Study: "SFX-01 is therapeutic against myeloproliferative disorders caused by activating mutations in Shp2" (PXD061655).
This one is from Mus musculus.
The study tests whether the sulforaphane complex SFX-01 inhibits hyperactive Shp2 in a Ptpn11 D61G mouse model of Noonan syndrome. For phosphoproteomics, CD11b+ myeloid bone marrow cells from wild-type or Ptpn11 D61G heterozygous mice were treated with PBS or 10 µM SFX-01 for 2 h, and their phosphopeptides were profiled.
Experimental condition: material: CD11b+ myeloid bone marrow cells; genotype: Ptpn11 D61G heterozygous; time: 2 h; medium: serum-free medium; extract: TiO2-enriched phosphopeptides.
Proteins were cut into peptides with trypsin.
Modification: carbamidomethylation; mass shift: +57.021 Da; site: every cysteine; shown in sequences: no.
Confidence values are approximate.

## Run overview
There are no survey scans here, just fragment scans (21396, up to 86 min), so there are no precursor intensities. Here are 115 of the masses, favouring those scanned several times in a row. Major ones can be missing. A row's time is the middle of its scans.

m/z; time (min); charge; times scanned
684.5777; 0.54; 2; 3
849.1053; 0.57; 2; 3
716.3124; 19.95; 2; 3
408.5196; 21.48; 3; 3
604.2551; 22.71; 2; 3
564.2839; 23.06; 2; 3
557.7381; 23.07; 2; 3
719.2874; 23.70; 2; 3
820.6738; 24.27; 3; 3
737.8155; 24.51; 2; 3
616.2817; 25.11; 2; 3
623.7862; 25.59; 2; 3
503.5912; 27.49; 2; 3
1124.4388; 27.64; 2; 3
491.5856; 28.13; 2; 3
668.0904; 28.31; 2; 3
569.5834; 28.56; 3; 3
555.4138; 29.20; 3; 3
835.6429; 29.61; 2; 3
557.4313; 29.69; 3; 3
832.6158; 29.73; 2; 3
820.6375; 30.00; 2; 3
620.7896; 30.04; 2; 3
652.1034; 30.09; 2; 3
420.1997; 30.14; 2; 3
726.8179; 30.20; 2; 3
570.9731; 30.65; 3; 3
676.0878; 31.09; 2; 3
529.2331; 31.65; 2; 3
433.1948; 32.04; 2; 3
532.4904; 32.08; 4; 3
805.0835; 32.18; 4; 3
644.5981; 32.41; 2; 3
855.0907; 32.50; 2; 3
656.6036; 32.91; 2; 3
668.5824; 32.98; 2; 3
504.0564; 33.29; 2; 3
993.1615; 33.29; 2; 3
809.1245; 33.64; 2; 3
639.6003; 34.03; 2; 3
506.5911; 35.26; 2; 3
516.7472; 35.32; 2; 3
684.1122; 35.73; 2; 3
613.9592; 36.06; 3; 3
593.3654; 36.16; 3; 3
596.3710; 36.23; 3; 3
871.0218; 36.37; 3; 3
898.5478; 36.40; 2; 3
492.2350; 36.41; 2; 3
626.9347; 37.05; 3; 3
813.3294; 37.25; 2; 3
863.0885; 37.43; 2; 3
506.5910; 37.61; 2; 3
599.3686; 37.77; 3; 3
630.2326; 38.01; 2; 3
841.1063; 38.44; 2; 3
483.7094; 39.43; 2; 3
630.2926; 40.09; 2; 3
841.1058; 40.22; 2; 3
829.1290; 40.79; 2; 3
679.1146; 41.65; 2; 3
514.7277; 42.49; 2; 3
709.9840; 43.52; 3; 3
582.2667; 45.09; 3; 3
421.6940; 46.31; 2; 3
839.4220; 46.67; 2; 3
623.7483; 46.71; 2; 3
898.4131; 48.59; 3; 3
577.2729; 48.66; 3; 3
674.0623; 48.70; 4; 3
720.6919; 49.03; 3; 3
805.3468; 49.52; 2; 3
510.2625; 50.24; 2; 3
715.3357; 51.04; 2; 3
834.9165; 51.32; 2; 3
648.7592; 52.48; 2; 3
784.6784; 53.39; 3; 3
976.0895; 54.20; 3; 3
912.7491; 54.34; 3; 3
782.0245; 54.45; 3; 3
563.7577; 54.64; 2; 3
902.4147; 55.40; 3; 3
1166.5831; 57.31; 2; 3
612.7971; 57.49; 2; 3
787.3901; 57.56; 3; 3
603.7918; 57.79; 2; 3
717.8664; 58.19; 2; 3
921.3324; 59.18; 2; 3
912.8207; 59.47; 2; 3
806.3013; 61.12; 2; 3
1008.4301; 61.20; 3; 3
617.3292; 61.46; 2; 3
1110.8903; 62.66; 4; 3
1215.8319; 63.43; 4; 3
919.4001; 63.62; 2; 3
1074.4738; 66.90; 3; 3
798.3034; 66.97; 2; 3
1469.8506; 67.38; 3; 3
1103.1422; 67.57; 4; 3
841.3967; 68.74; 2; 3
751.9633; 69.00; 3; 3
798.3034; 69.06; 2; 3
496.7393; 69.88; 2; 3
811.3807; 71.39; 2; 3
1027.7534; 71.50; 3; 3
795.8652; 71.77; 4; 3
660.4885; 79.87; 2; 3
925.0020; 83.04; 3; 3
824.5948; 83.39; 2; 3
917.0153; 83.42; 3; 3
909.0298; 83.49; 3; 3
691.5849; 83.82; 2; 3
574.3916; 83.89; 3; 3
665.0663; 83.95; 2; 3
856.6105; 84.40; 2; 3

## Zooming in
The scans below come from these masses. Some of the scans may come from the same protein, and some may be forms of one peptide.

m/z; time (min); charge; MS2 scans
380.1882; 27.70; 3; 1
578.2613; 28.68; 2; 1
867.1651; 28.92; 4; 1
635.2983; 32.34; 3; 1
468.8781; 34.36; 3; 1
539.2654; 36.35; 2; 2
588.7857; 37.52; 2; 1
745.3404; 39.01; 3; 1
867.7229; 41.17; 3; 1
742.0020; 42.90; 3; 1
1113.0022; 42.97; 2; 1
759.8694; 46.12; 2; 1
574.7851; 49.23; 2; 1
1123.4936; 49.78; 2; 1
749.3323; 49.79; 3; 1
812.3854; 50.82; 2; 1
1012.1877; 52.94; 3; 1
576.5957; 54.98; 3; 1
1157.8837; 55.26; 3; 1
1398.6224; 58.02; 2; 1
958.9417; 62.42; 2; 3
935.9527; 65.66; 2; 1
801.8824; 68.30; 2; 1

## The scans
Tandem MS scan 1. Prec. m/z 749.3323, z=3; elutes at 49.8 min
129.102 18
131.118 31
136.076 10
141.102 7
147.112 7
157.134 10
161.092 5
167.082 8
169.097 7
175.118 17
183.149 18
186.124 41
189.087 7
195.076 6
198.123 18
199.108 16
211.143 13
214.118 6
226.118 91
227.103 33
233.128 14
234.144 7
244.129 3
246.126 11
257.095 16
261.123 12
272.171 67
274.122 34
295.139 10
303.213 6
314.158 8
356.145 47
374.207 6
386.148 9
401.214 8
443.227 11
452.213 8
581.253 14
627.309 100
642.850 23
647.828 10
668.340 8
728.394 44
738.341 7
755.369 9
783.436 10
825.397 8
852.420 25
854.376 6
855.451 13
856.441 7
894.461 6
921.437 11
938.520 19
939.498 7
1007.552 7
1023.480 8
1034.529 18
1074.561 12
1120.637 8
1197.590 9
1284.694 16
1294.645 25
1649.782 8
Putative peptide: LCPQPEEPYLS[Phospho]PQPEEPR (99%)
From: Histone-lysine N-methyltransferase 2D (Kmt2d, Q6PDK2)
Peaks accounted for: 136.076: imm(Y) | 175.118: y1 | 246.126: a2 | 272.171: y2 | 274.122: b2 | 314.158: y5++ | 356.145: internal PEE | 374.207: internal PYL | 386.148: internal CPQ | 401.214: y3 | 452.213: internal PQPE | 581.253: internal PQPEE | 627.309: y5 | 647.828: y11-H3PO4++ | 738.341: y6-NH3 | 755.369: y6 | 825.397: y14-H3PO4++ | 852.420: y7 | 854.376: b7 | 921.437: y8-H3PO4 | 1034.529: y9-H3PO4 | 1197.590: y10-H3PO4 | 1294.645: y11-H3PO4 | 1649.782: y14-H3PO4

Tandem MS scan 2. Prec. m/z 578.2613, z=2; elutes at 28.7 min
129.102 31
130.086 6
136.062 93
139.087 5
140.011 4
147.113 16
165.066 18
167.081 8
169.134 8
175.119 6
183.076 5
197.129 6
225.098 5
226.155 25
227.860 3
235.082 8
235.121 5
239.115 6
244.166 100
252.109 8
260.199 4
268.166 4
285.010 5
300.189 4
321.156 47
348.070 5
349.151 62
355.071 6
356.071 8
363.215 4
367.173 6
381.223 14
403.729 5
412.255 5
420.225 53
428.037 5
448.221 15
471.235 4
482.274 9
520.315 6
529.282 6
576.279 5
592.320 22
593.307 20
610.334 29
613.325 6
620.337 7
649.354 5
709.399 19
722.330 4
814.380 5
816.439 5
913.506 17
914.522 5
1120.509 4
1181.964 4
Putative peptide: [Gln->pyro-Glu]-QAS[Phospho]PVQTHPK (99%)
From: Caspase recruitment domain family, member 6 (Card6, E9PWH2)
Peaks accounted for: 129.102: y1-H2O | 130.086: y1-NH3 | 147.113: y1 | 165.066: b2-H2O | 169.134: internal PV-CO | 183.076: b2 | 197.129: internal PV | 226.155: y2-H2O | 235.121: internal HP | 239.115: internal TH | 244.166: y2 | 349.151: b4-H3PO4 | 363.215: y3-H2O | 367.173: internal QTH | 381.223: y3 | 403.729: y7++ | 448.221: b5-H3PO4 | 482.274: y4 | 529.282: p-H3PO4++ | 576.279: b6-H3PO4 | 592.320: y5-H2O | 593.307: y5-NH3 | 610.334: y5 | 709.399: y6 | 814.380: b8-H3PO4

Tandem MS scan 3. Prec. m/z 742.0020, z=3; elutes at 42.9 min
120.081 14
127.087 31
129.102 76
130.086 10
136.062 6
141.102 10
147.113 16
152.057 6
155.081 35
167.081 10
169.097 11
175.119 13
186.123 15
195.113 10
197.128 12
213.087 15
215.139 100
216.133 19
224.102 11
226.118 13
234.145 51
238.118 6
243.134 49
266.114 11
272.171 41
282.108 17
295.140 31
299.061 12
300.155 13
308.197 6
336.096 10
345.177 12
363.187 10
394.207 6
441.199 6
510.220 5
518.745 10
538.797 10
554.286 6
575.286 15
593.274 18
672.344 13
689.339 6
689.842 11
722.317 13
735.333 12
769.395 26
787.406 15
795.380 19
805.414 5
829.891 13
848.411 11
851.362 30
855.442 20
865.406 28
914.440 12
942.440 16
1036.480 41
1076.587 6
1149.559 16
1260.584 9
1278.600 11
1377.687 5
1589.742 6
Putative peptide: LEGPAS[Phospho]PDVELGKEETEESK (99%)
From: Histone-lysine N-methyltransferase 2D (Kmt2d, Q6PDK2)
Peaks accounted for: 127.087: internal GP-CO | 129.102: y1-H2O | 130.086: y1-NH3 | 141.102: internal PA-CO | 147.113: y1 | 155.081: internal GP | 169.097: internal PA | 186.123: internal GK | 213.087: internal PD | 215.139: a2 | 216.133: y2-H2O | 226.118: internal GPA | 234.145: y2 | 243.134: b2 | 300.155: b3 | 336.096: internal PAS[Phospho] | 345.177: y3-H2O | 363.187: y3 | 441.199: internal PDVE | 518.745: y9++ | 575.286: y10++ | 593.274: y5 | 689.339: y12++ | 722.317: y6 | 795.380: y14++ | 829.891: y15-H3PO4++ | 848.411: b9-H3PO4 | 851.362: y7 | 865.406: y16-H3PO4++ | 942.440: y18-H3PO4++ | 1036.480: y9 | 1149.559: y10 | 1260.584: y11-H2O | 1278.600: y11 | 1377.687: y12 | 1589.742: y14

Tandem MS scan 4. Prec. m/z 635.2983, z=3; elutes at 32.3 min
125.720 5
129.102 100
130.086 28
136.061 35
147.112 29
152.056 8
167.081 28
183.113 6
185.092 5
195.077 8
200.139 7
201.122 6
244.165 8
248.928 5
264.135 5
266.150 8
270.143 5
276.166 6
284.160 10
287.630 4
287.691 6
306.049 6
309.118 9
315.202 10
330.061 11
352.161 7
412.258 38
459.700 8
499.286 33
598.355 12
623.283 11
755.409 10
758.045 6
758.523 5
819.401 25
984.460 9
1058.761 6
Putative peptide: KAEVDGSLS[Phospho]DSHVSPPAK (40%); else KAEVDGS[Phospho]LSDSHVSPPAK (30%); else KAEVDGSLSDS[Phospho]HVSPPAK (20%)
From: ATPase family, AAA domain containing 2B (Atad2b, E9Q166)
Fragments explained for the leading candidate: 129.102: y1-H2O | 130.086: y1-NH3 | 147.112: y1 | 183.113: b2-NH3 | 200.139: b2 | 201.122: y2-NH3 | 266.150: internal PPA | 284.160: internal VSP | 315.202: y3 | 412.258: y4 | 499.286: y5 | 598.355: y6 | 984.460: b10-H3PO4

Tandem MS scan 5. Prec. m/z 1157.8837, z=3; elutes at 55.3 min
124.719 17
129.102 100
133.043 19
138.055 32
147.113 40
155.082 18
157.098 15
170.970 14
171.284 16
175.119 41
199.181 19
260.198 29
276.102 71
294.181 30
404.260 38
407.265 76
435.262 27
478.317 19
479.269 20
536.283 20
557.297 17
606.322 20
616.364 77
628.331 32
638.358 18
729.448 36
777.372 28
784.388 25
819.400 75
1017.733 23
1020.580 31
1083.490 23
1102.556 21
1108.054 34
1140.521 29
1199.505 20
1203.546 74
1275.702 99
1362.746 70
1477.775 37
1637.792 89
Putative peptide: KEELGASS[Phospho]PGYGPPNLGCVDSPSAGPHLGGLELK with an M+1 precursor (65%); else KEELGAS[Phospho]SPGYGPPNLGCVDSPSAGPHLGGLELK with an M+1 precursor (15%); else KEELGASSPGY[Phospho]GPPNLGCVDSPSAGPHLGGLELK with an M+1 precursor (10%)
From: Histone-lysine N-methyltransferase 2D (Kmt2d, Q6PDK2)
Fragments explained for the leading candidate: 129.102: y1-H2O | 133.043: imm(C(cam)) | 147.113: y1 | 260.198: y2 | 557.297: b5 | 616.364: y6 | 628.331: b6 | 638.358: y13++ | 729.448: y7 | 784.388: b8-H3PO4 | 1020.580: y10 | 1108.054: y22++ | 1199.505: b11 | 1275.702: y13 | 1362.746: y14 | 1477.775: y15

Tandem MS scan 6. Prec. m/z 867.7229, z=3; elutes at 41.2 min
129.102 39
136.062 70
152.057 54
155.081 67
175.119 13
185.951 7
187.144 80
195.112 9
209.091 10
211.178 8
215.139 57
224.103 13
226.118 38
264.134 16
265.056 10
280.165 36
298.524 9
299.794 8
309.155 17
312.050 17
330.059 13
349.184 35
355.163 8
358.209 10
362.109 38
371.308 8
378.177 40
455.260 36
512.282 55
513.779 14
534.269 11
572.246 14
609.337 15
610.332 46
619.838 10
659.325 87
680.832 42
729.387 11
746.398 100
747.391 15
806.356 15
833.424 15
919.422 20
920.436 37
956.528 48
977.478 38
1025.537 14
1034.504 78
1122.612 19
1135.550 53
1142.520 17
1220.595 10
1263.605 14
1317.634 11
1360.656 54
Putative peptide: S[Phospho]PGPGPGPGAGAGAEPGATGGSSHFISSR with an M+1 precursor (90%)
From: ATPase family, AAA domain containing 2B (Atad2b, E9Q166)
Peaks accounted for: 175.119: y1 | 224.103: b3-H3PO4 | 226.118: internal PGA | 265.056: b2 | 309.155: internal PGPG | 349.184: y3 | 355.163: internal GAEP | 378.177: b5-H3PO4 | 609.337: y5 | 680.832: y14++ | 746.398: y6 | 833.424: y7 | 977.478: y9 | 1034.504: y10 | 1135.550: y11 | 1142.520: b15-H3PO4 | 1263.605: y13 | 1360.656: y14

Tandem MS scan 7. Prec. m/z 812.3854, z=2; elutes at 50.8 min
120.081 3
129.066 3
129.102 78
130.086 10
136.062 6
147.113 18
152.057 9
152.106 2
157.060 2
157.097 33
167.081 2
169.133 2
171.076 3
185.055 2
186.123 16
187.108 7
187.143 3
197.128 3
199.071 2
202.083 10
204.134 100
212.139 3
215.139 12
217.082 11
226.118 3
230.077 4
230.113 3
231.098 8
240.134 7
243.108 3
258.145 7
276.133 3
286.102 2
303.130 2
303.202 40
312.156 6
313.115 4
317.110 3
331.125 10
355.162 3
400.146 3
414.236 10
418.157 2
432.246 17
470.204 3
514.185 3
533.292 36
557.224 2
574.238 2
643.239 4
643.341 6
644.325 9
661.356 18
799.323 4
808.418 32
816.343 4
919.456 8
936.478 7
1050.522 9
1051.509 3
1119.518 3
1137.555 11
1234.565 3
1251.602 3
Putative peptide: [Carbamyl]-LTDNSNQFQTEVGK (85%)
From: Integrin beta-2 (Itgb2, P11835)
Peaks accounted for: 120.081: imm(F) | 129.102: a1 | 130.086: y1-NH3 | 147.113: y1 | 157.097: b1 | 186.123: y2-H2O | 187.108: y2-NH3 | 199.071: internal TD-H2O | 202.083: internal NS | 204.134: y2 | 217.082: internal TD | 230.077: internal DN | 230.113: internal QT | 231.098: internal TE | 240.134: b2-H2O | 243.108: internal NQ | 258.145: b2 | 276.133: internal QF | 303.202: y3 | 313.115: internal TDN-H2O | 317.110: internal DNS | 331.125: internal TDN | 355.162: b3-H2O | 414.236: y4-H2O | 418.157: internal TDNS | 432.246: y4 | 533.292: y5 | 557.224: b5-NH3 | 643.341: y6-H2O | 644.325: y6-NH3 | 661.356: y6 | 799.323: b7-NH3 | 808.418: y7 | 816.343: b7 | 919.456: y8-NH3 | 936.478: y8 | 1050.522: y9 | 1137.555: y10 | 1234.565: y11-NH3 | 1251.602: y11

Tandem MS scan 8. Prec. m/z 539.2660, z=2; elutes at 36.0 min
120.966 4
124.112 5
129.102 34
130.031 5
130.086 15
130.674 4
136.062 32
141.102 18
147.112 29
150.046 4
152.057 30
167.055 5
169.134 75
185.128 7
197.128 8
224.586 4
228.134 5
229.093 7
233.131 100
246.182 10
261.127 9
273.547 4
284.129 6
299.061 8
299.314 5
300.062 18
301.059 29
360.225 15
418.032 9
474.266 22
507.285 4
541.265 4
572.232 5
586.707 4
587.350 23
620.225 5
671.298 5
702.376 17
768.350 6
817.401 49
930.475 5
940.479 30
Putative peptide: M[Oxidation]LDDLNNVK (99%)
From: Integrin beta-2 (Itgb2, P11835)
Peaks accounted for: 129.102: y1-H2O | 130.086: y1-NH3 | 147.112: y1 | 197.128: b2-CH4SO | 228.134: internal LN | 229.093: internal NN | 233.131: a2 | 246.182: y2 | 261.127: b2 | 360.225: y3 | 474.266: y4 | 587.350: y5 | 702.376: y6 | 768.350: b7-CH4SO | 817.401: y7

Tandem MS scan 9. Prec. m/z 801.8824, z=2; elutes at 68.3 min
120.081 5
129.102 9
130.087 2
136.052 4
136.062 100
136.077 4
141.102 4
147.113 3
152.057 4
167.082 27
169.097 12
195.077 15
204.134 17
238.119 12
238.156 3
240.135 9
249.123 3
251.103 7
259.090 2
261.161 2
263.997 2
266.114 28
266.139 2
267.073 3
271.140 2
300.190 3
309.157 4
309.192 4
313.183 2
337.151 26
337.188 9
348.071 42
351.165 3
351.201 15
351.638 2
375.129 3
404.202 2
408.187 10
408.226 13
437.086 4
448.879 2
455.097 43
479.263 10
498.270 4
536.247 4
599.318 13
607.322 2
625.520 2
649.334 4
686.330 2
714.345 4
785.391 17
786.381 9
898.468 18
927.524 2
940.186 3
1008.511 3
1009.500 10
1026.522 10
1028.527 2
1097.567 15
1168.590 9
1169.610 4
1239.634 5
Putative peptide: VS[Phospho]PAAAQLADTFFGK (99%)
From: Histone-lysine N-methyltransferase 2D (Kmt2d, Q6PDK2)
Peaks accounted for: 120.081: imm(F) | 129.102: y1-H2O | 130.087: y1-NH3 | 147.113: y1 | 169.097: b2-H3PO4 | 204.134: y2 | 240.135: internal PAA | 267.073: b2 | 271.140: internal AAQ | 337.188: b4-H3PO4 | 351.201: y3 | 408.226: b5-H3PO4 | 479.263: b6-H3PO4 | 498.270: y4 | 599.318: y5 | 607.322: b7-H3PO4 | 714.345: y6 | 898.468: y8 | 1008.511: y9-H2O | 1009.500: y9-NH3 | 1026.522: y9 | 1097.567: y10 | 1168.590: y11 | 1239.634: y12

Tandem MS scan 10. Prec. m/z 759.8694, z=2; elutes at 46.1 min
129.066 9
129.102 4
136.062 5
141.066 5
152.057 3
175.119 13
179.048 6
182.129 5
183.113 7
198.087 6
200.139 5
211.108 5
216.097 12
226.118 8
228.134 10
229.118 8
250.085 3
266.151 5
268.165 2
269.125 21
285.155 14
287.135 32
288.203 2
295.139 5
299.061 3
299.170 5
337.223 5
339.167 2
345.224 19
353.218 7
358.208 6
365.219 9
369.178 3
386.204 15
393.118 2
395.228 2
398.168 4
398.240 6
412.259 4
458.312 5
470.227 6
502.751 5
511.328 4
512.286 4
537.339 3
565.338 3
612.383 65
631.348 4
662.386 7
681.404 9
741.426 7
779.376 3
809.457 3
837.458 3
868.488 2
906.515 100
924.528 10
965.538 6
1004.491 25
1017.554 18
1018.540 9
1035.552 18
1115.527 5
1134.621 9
Putative peptide: ASQVEPQS[Phospho]PGLGLR (99%)
From: Histone-lysine N-methyltransferase 2D (Kmt2d, Q6PDK2)
Peaks accounted for: 141.066: b2-H2O | 175.119: y1 | 198.087: internal SQ-H2O | 200.139: internal QV-CO | 211.108: internal VE-H2O | 216.097: internal SQ | 226.118: internal PQ | 228.134: internal QV | 229.118: internal VE | 268.165: internal PGL | 269.125: b3-H2O | 287.135: b3 | 288.203: y2 | 345.224: y3 | 358.208: a4 | 369.178: b4-NH3 | 386.204: b4 | 393.118: internal PQS[Phospho] | 458.312: y4 | 502.751: y9++ | 612.383: y6 | 681.404: y7-H3PO4 | 779.376: y7 | 809.457: y8-H3PO4 | 906.515: y9-H3PO4 | 1004.491: y9 | 1035.552: y10-H3PO4 | 1115.527: y10-H2O | 1134.621: y11-H3PO4

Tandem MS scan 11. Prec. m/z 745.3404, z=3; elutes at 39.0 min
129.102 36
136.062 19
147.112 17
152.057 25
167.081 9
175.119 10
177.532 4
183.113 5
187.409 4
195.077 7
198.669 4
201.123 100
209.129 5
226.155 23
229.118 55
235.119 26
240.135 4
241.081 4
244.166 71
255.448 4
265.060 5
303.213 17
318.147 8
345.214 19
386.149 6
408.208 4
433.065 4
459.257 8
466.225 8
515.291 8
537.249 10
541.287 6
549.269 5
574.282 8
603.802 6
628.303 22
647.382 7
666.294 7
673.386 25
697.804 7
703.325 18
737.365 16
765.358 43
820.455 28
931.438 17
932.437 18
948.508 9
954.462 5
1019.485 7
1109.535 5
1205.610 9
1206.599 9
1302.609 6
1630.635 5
Putative peptide: VEEGGRHPS[Phospho]PCQFTINTPK (99%)
From: Histone-lysine N-methyltransferase 2D (Kmt2d, Q6PDK2)
Peaks accounted for: 129.102: y1-H2O | 147.112: y1 | 201.123: a2 | 226.155: y2-H2O | 229.118: b2 | 235.119: internal HP | 244.166: y2 | 265.060: internal PS[Phospho] | 345.214: y3 | 386.149: internal PCQ | 408.208: internal GGRH | 459.257: y4 | 466.225: b9-H3PO4++ | 628.303: b6 | 673.386: y6 | 737.365: a7 | 765.358: b7 | 820.455: y7 | 931.438: b9-H3PO4 | 932.437: b9-H3PO4 M+1 | 948.508: y8 | 954.462: y17-H3PO4++ | 1205.610: y10

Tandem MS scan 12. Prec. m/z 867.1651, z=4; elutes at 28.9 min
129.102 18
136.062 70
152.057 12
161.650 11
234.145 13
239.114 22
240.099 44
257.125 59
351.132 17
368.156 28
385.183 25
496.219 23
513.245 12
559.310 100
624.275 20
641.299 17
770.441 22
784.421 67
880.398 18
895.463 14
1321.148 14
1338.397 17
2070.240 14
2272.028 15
Putative peptide: QQQQQQQQQQQQQQQHSAVLAVS[Phospho]PSQNPR with an M+2 precursor (50%)
From: Histone-lysine N-methyltransferase 2D (Kmt2d, Q6PDK2), if the peptide is right
Peaks accounted for: 239.114: b2-H2O | 240.099: b2-NH3 | 257.125: b2 | 368.156: b3-NH3 | 385.183: b3 | 496.219: b4-NH3 | 513.245: b4 | 624.275: b5-NH3 | 641.299: b5 | 880.398: b7-NH3

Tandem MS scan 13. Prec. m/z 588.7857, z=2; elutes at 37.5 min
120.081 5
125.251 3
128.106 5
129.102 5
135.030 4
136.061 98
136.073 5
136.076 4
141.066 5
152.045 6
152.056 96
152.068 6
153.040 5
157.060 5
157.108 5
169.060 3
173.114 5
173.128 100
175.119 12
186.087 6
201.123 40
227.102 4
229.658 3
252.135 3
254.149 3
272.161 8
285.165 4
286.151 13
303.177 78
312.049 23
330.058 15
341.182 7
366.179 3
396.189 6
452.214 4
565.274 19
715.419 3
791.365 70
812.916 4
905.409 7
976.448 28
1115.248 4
Putative peptide: SIANPEFDQR (99%)
From: Integrin beta-2 (Itgb2, P11835)
Peaks accounted for: 120.081: imm(F) | 157.108: y1-H2O | 173.128: a2 | 175.119: y1 | 186.087: internal AN | 201.123: b2 | 227.102: internal PE | 254.149: b3-H2O | 272.161: b3 | 285.165: y2-H2O | 286.151: y2-NH3 | 303.177: y2 | 396.189: y6++ | 565.274: y4 | 791.365: y6 | 905.409: y7 | 976.448: y8

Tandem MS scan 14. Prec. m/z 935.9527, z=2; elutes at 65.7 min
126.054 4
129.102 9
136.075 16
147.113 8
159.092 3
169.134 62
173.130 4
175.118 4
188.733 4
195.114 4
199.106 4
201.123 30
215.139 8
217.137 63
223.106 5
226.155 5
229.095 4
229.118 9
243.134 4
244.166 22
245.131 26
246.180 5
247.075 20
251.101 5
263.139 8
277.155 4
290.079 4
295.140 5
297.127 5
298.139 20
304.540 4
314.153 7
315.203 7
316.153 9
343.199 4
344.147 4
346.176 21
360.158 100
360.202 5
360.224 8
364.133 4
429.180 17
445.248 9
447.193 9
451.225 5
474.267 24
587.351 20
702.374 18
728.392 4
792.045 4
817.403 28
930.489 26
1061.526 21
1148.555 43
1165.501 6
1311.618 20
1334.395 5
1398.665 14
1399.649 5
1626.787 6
Against scan 8, this peptide measures about 793.37 Da heavier. Recurring here: scan 8's y1, y2, y3, y4, y5, y6 and y7.
Putative peptide: LMDLSYSMLDDLNNVK (99%)
From: Integrin beta-2 (Itgb2, P11835)
Peaks accounted for: 129.102: y1-H2O | 136.075: imm(Y) | 147.113: y1 | 173.130: internal LS-CO | 201.123: internal LS | 217.137: a2 | 223.106: internal SY-CO | 229.095: internal NN | 229.118: internal DL | 245.131: b2 | 246.180: y2 | 247.075: internal MD | 251.101: internal SY | 298.139: internal DLS-H2O | 316.153: internal DLS | 343.199: y3-NH3 | 344.147: internal LDD | 360.158: b3 | 360.224: y3 | 447.193: internal MDLS | 474.267: y4 | 587.351: y5 | 702.374: y6 | 817.403: y7 | 930.489: y8 | 1061.526: y9 | 1148.555: y10 | 1311.618: y11 | 1398.665: y12

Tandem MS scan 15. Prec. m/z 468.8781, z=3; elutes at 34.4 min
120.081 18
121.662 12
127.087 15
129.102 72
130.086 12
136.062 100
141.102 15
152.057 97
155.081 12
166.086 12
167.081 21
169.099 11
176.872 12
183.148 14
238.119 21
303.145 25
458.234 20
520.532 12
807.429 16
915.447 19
Putative peptide: GPS[Phospho]PAPLHQHHF (90%)
From: LIM domain-containing protein 1 (Limd1, Q9QXD8)
Peaks accounted for: 120.081: imm(F) | 127.087: a2 | 155.081: b2 | 166.086: y1 | 303.145: y2 | 458.234: y7++ | 915.447: y7

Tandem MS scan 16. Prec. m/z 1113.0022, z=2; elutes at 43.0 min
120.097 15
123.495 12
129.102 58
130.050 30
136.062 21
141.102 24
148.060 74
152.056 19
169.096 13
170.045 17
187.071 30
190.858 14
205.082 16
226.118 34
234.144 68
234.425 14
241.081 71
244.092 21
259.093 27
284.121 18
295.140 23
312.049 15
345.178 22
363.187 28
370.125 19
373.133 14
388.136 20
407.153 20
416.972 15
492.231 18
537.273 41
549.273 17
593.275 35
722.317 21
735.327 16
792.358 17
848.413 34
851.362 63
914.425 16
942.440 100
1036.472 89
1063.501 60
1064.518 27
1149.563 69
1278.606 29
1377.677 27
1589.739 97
Putative peptide: LEGPAS[Phospho]PDVELGKEETEESK with an M+1 precursor (99%)
From: Histone-lysine N-methyltransferase 2D (Kmt2d, Q6PDK2)
Peaks accounted for: 129.102: y1-H2O | 141.102: internal PA-CO | 169.096: internal PA | 187.071: internal EG | 226.118: internal GPA | 234.144: y2 | 241.081: internal EE-H2O | 259.093: internal EE | 284.121: internal EGP | 345.178: y3-H2O | 363.187: y3 | 492.231: y4 | 537.273: b6-H3PO4 | 593.275: y5 | 722.317: y6 | 848.413: b9-H3PO4 | 851.362: y7 | 942.440: y18-H3PO4++ | 1036.472: y9 | 1063.501: p-H3PO4++ | 1149.563: y10 | 1278.606: y11 | 1377.677: y12 | 1589.739: y14

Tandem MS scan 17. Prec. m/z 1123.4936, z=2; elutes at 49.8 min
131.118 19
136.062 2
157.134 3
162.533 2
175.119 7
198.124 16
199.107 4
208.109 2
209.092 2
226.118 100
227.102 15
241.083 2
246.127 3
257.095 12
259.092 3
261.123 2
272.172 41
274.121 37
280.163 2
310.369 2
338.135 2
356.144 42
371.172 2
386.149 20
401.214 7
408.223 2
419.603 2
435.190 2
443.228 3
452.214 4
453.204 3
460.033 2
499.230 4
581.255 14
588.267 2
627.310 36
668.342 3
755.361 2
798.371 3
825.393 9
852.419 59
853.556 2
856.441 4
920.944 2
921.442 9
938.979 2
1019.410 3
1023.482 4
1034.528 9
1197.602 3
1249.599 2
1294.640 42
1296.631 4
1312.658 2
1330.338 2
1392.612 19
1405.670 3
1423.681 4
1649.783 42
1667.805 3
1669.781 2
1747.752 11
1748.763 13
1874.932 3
The same neutral mass as scan 1, in a different charge state and at about the same time. The peaks in common include that scan's b2, y1, y2, y3, y5, y6 and y7.
Putative peptide: LCPQPEEPYLS[Phospho]PQPEEPR (99%)
From: Histone-lysine N-methyltransferase 2D (Kmt2d, Q6PDK2)
Peaks accounted for: 175.119: y1 | 198.124: internal PQ-CO | 199.107: internal PE-CO | 209.092: internal PE-H2O | 226.118: internal PQ | 227.102: internal PE | 241.083: internal EE-H2O | 246.127: a2 | 259.092: internal EE | 261.123: internal PY | 272.172: y2 | 274.121: b2 | 338.135: internal PEE-H2O | 356.144: internal PEE | 371.172: b3 | 386.149: internal CPQ | 401.214: y3 | 452.214: internal PQPE | 499.230: b4 | 581.255: internal PQPEE | 627.310: y5 | 755.361: y6 | 825.393: y14-H3PO4++ | 852.419: y7 | 921.442: y8-H3PO4 | 1019.410: y8 | 1034.528: y9-H3PO4 | 1197.602: y10-H3PO4 | 1294.640: y11-H3PO4 | 1392.612: y11 | 1423.681: y12-H3PO4 | 1649.783: y14-H3PO4 | 1747.752: y14 | 1748.763: y14 M+1

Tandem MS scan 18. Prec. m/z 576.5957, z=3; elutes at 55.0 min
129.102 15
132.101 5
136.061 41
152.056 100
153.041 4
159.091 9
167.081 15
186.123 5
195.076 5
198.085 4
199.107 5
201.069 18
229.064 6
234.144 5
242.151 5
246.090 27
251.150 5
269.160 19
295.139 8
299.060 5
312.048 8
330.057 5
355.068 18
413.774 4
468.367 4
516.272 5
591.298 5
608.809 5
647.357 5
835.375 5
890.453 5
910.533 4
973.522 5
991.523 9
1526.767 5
Putative peptide: MNVS[Phospho]PQTGWHQLHL (98%)
From: Isoform 2 of Chromatin modification-related protein MEAF6 (Meaf6, Q2VPQ9-2)
Peaks accounted for: 132.101: y1 | 159.091: imm(W) | 229.064: b2-NH3 | 246.090: b2 | 251.150: y2-H2O | 269.160: y2 | 608.809: y10++ | 647.357: y5 | 890.453: y7 | 991.523: y8

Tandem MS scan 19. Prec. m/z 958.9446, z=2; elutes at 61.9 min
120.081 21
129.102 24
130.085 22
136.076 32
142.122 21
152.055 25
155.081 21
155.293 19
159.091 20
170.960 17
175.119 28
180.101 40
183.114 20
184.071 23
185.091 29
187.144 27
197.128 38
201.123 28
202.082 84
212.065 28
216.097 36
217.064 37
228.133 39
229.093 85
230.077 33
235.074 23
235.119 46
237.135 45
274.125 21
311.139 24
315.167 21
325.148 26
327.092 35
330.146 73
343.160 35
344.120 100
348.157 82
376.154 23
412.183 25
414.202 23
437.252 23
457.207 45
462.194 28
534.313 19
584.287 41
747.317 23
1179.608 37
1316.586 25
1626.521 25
Putative peptide: no peptide assigned

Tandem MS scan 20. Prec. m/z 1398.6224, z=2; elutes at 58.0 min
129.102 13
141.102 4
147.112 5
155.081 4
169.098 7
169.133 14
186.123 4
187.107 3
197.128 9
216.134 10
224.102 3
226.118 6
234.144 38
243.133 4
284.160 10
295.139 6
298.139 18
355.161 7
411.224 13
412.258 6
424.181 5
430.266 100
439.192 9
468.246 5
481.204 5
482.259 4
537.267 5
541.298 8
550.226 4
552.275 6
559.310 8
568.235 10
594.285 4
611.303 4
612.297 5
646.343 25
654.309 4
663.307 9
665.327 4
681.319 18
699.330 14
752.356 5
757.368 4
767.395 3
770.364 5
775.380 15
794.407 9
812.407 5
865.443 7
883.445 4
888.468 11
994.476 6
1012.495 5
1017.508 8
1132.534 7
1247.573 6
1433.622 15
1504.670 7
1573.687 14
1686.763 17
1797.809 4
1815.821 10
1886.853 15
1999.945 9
Putative peptide: LSGSGPAELAELS[Phospho]AGEDDELESEPVSK (99%)
From: ArhGAP9 (Arhgap9, Q1HDU4)
Peaks accounted for: 129.102: y1-H2O | 141.102: internal PA-CO | 147.112: y1 | 155.081: internal GP | 169.098: internal PA | 169.133: internal PV-CO | 187.107: internal VS | 197.128: internal PV | 216.134: y2-H2O | 226.118: internal GPA | 234.144: y2 | 243.133: internal EL | 284.160: internal PVS | 298.139: internal PAE | 355.161: internal GPAE | 411.224: internal PAEL | 412.258: y4-H2O | 430.266: y4 | 482.259: internal PAELA | 541.298: y5-H2O | 552.275: b7-H2O | 559.310: y5 | 611.303: internal PAELAE | 646.343: y6 | 681.319: b8-H2O | 699.330: b8 | 757.368: y7-H2O | 775.380: y7 | 794.407: b9-H2O | 812.407: b9 | 865.443: b10-H2O | 883.445: b10 | 888.468: y8 | 994.476: b11-H2O | 1012.495: b11 | 1017.508: y9 | 1132.534: y10 | 1247.573: y11 | 1433.622: y13 | 1504.670: y14 | 1573.687: y15-H3PO4 | 1686.763: y16-H3PO4 | 1815.821: y17-H3PO4 | 1886.853: y18-H3PO4 | 1999.945: y19-H3PO4

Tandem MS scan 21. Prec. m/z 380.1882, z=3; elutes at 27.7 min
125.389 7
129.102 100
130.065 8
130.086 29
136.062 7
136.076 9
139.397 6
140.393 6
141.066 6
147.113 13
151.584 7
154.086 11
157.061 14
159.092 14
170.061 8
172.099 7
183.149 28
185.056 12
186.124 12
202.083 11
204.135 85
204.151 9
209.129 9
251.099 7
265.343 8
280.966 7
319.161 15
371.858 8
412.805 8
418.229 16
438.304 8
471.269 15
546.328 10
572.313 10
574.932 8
Putative peptide: SNT[Phospho]PIKVDGK (95%)
From: Glucose-6-phosphate isomerase (Gpi, P06745)
Peaks accounted for: 129.102: y1-H2O | 130.086: y1-NH3 | 147.113: y1 | 185.056: b2-NH3 | 186.124: y2-H2O | 202.083: b2 | 204.135: y2 | 319.161: y3 | 418.229: y4 | 546.328: y5

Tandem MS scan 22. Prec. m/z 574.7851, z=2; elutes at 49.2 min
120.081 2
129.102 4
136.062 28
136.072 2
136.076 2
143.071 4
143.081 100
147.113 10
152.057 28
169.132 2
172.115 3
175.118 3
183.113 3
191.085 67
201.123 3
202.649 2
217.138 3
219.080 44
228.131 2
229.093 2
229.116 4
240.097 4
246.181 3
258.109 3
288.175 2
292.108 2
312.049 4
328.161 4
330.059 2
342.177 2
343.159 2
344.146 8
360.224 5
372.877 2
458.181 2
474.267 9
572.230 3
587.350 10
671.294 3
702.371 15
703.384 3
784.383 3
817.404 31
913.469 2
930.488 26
Against scan 14, this peptide measures about 722.34 Da lighter. The peaks in common include scan 14's y1, y2, y3, y4, y5, y6, y7 and y8.
Putative peptide: SMLDDLNNVK (99%)
From: Integrin beta-2 (Itgb2, P11835)
Peaks accounted for: 129.102: y1-H2O | 147.113: y1 | 191.085: a2 | 201.123: internal LD-CO | 219.080: b2 | 229.093: internal NN | 229.116: internal LD | 246.181: y2 | 328.161: internal NNV | 342.177: internal LNN | 343.159: internal DLN | 344.146: internal LDD | 360.224: y3 | 474.267: y4 | 587.350: y5 | 702.371: y6 | 817.404: y7 | 913.469: y8-NH3 | 930.488: y8

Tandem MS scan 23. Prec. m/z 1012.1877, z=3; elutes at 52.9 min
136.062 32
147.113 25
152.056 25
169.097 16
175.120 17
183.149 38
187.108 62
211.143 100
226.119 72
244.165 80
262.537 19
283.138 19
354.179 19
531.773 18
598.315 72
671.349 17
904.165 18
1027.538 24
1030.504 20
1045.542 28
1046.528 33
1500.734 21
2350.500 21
Putative peptide: LPVPQGALSTGPVLGPAHPTPPPSS[Phospho]PQEPK with an M+1 precursor (45%); else LPVPQGALSTGPVLGPAHPTPPPS[Phospho]SPQEPK with an M+1 precursor (10%); else LPVPQGALSTGPVLGPAHPT[Phospho]PPPSSPQEPK with an M+1 precursor (5%)
From: Histone-lysine N-methyltransferase 2D (Kmt2d, Q6PDK2), if the peptide is right
Fragments explained for the leading candidate: 147.113: y1 | 169.097: internal PA | 183.149: a2 | 187.108: y3++ | 211.143: b2 | 226.119: internal PQ | 244.165: y2 | 283.138: internal PQG | 354.179: internal PQGA | 598.315: y5

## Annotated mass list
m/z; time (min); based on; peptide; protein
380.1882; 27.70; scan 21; SNT[Phospho]PIKVDGK; Gpi
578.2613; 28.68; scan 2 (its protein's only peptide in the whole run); [Gln->pyro-Glu]-QAS[Phospho]PVQTHPK; Card6 (rests on one peptide)
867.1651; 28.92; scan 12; QQQQQQQQQQQQQQQHSAVLAVS[Phospho]PSQNPR with an M+2 precursor (uncertain); Kmt2d, if the peptide is right
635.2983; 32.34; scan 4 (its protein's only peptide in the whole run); KAEVDGSLS[Phospho]DSHVSPPAK (site uncertain); Atad2b (rests on one peptide)
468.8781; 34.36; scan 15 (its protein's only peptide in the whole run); GPS[Phospho]PAPLHQHHF; Limd1 (rests on one peptide)
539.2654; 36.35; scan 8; M[Oxidation]LDDLNNVK; Itgb2
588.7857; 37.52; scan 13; SIANPEFDQR; Itgb2
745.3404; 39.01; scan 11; VEEGGRHPS[Phospho]PCQFTINTPK; Kmt2d
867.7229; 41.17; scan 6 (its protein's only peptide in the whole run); S[Phospho]PGPGPGPGAGAGAEPGATGGSSHFISSR with an M+1 precursor; Atad2b (rests on one peptide)
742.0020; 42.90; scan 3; LEGPAS[Phospho]PDVELGKEETEESK; Kmt2d
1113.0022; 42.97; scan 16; LEGPAS[Phospho]PDVELGKEETEESK with an M+1 precursor; Kmt2d
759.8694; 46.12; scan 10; ASQVEPQS[Phospho]PGLGLR; Kmt2d
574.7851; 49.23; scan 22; SMLDDLNNVK; Itgb2
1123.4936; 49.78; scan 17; LCPQPEEPYLS[Phospho]PQPEEPR; Kmt2d
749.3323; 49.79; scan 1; LCPQPEEPYLS[Phospho]PQPEEPR; Kmt2d
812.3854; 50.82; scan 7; [Carbamyl]-LTDNSNQFQTEVGK; Itgb2
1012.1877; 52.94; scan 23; LPVPQGALSTGPVLGPAHPTPPPSS[Phospho]PQEPK with an M+1 precursor (only a guess); Kmt2d, if the peptide is right
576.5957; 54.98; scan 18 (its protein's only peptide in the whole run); MNVS[Phospho]PQTGWHQLHL; Meaf6 (rests on one peptide)
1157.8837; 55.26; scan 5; KEELGASS[Phospho]PGYGPPNLGCVDSPSAGPHLGGLELK with an M+1 precursor (site uncertain); Kmt2d
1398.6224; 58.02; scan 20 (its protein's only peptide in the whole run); LSGSGPAELAELS[Phospho]AGEDDELESEPVSK; Arhgap9 (rests on one peptide)
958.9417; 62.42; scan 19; no label; -
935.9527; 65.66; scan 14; LMDLSYSMLDDLNNVK; Itgb2
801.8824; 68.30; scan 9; VS[Phospho]PAAAQLADTFFGK; Kmt2d

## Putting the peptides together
- Scans 1, 3, 5, 9, 10, 11, 16 and 17: 6 peptides of Histone-lysine N-methyltransferase 2D (Kmt2d, Q6PDK2). These scans cover residues 717-734, 1622-1641, 2246-2279, 2292-2305, 3114-3132 and 4409-4423 of its 5588 residues. Scans 12 and 23 may belong here too.
- Scans 4 and 6: 2 peptides of ATPase family, AAA domain containing 2B (Atad2b, E9Q166). These scans cover residues 16-44 and 72-89 of its 1460 residues.
- Scans 7, 8, 13, 14 and 22: 5 peptides of Integrin beta-2 (Itgb2, P11835). These scans cover residues 84-93, 133-148 and 211-224 of its 771 residues.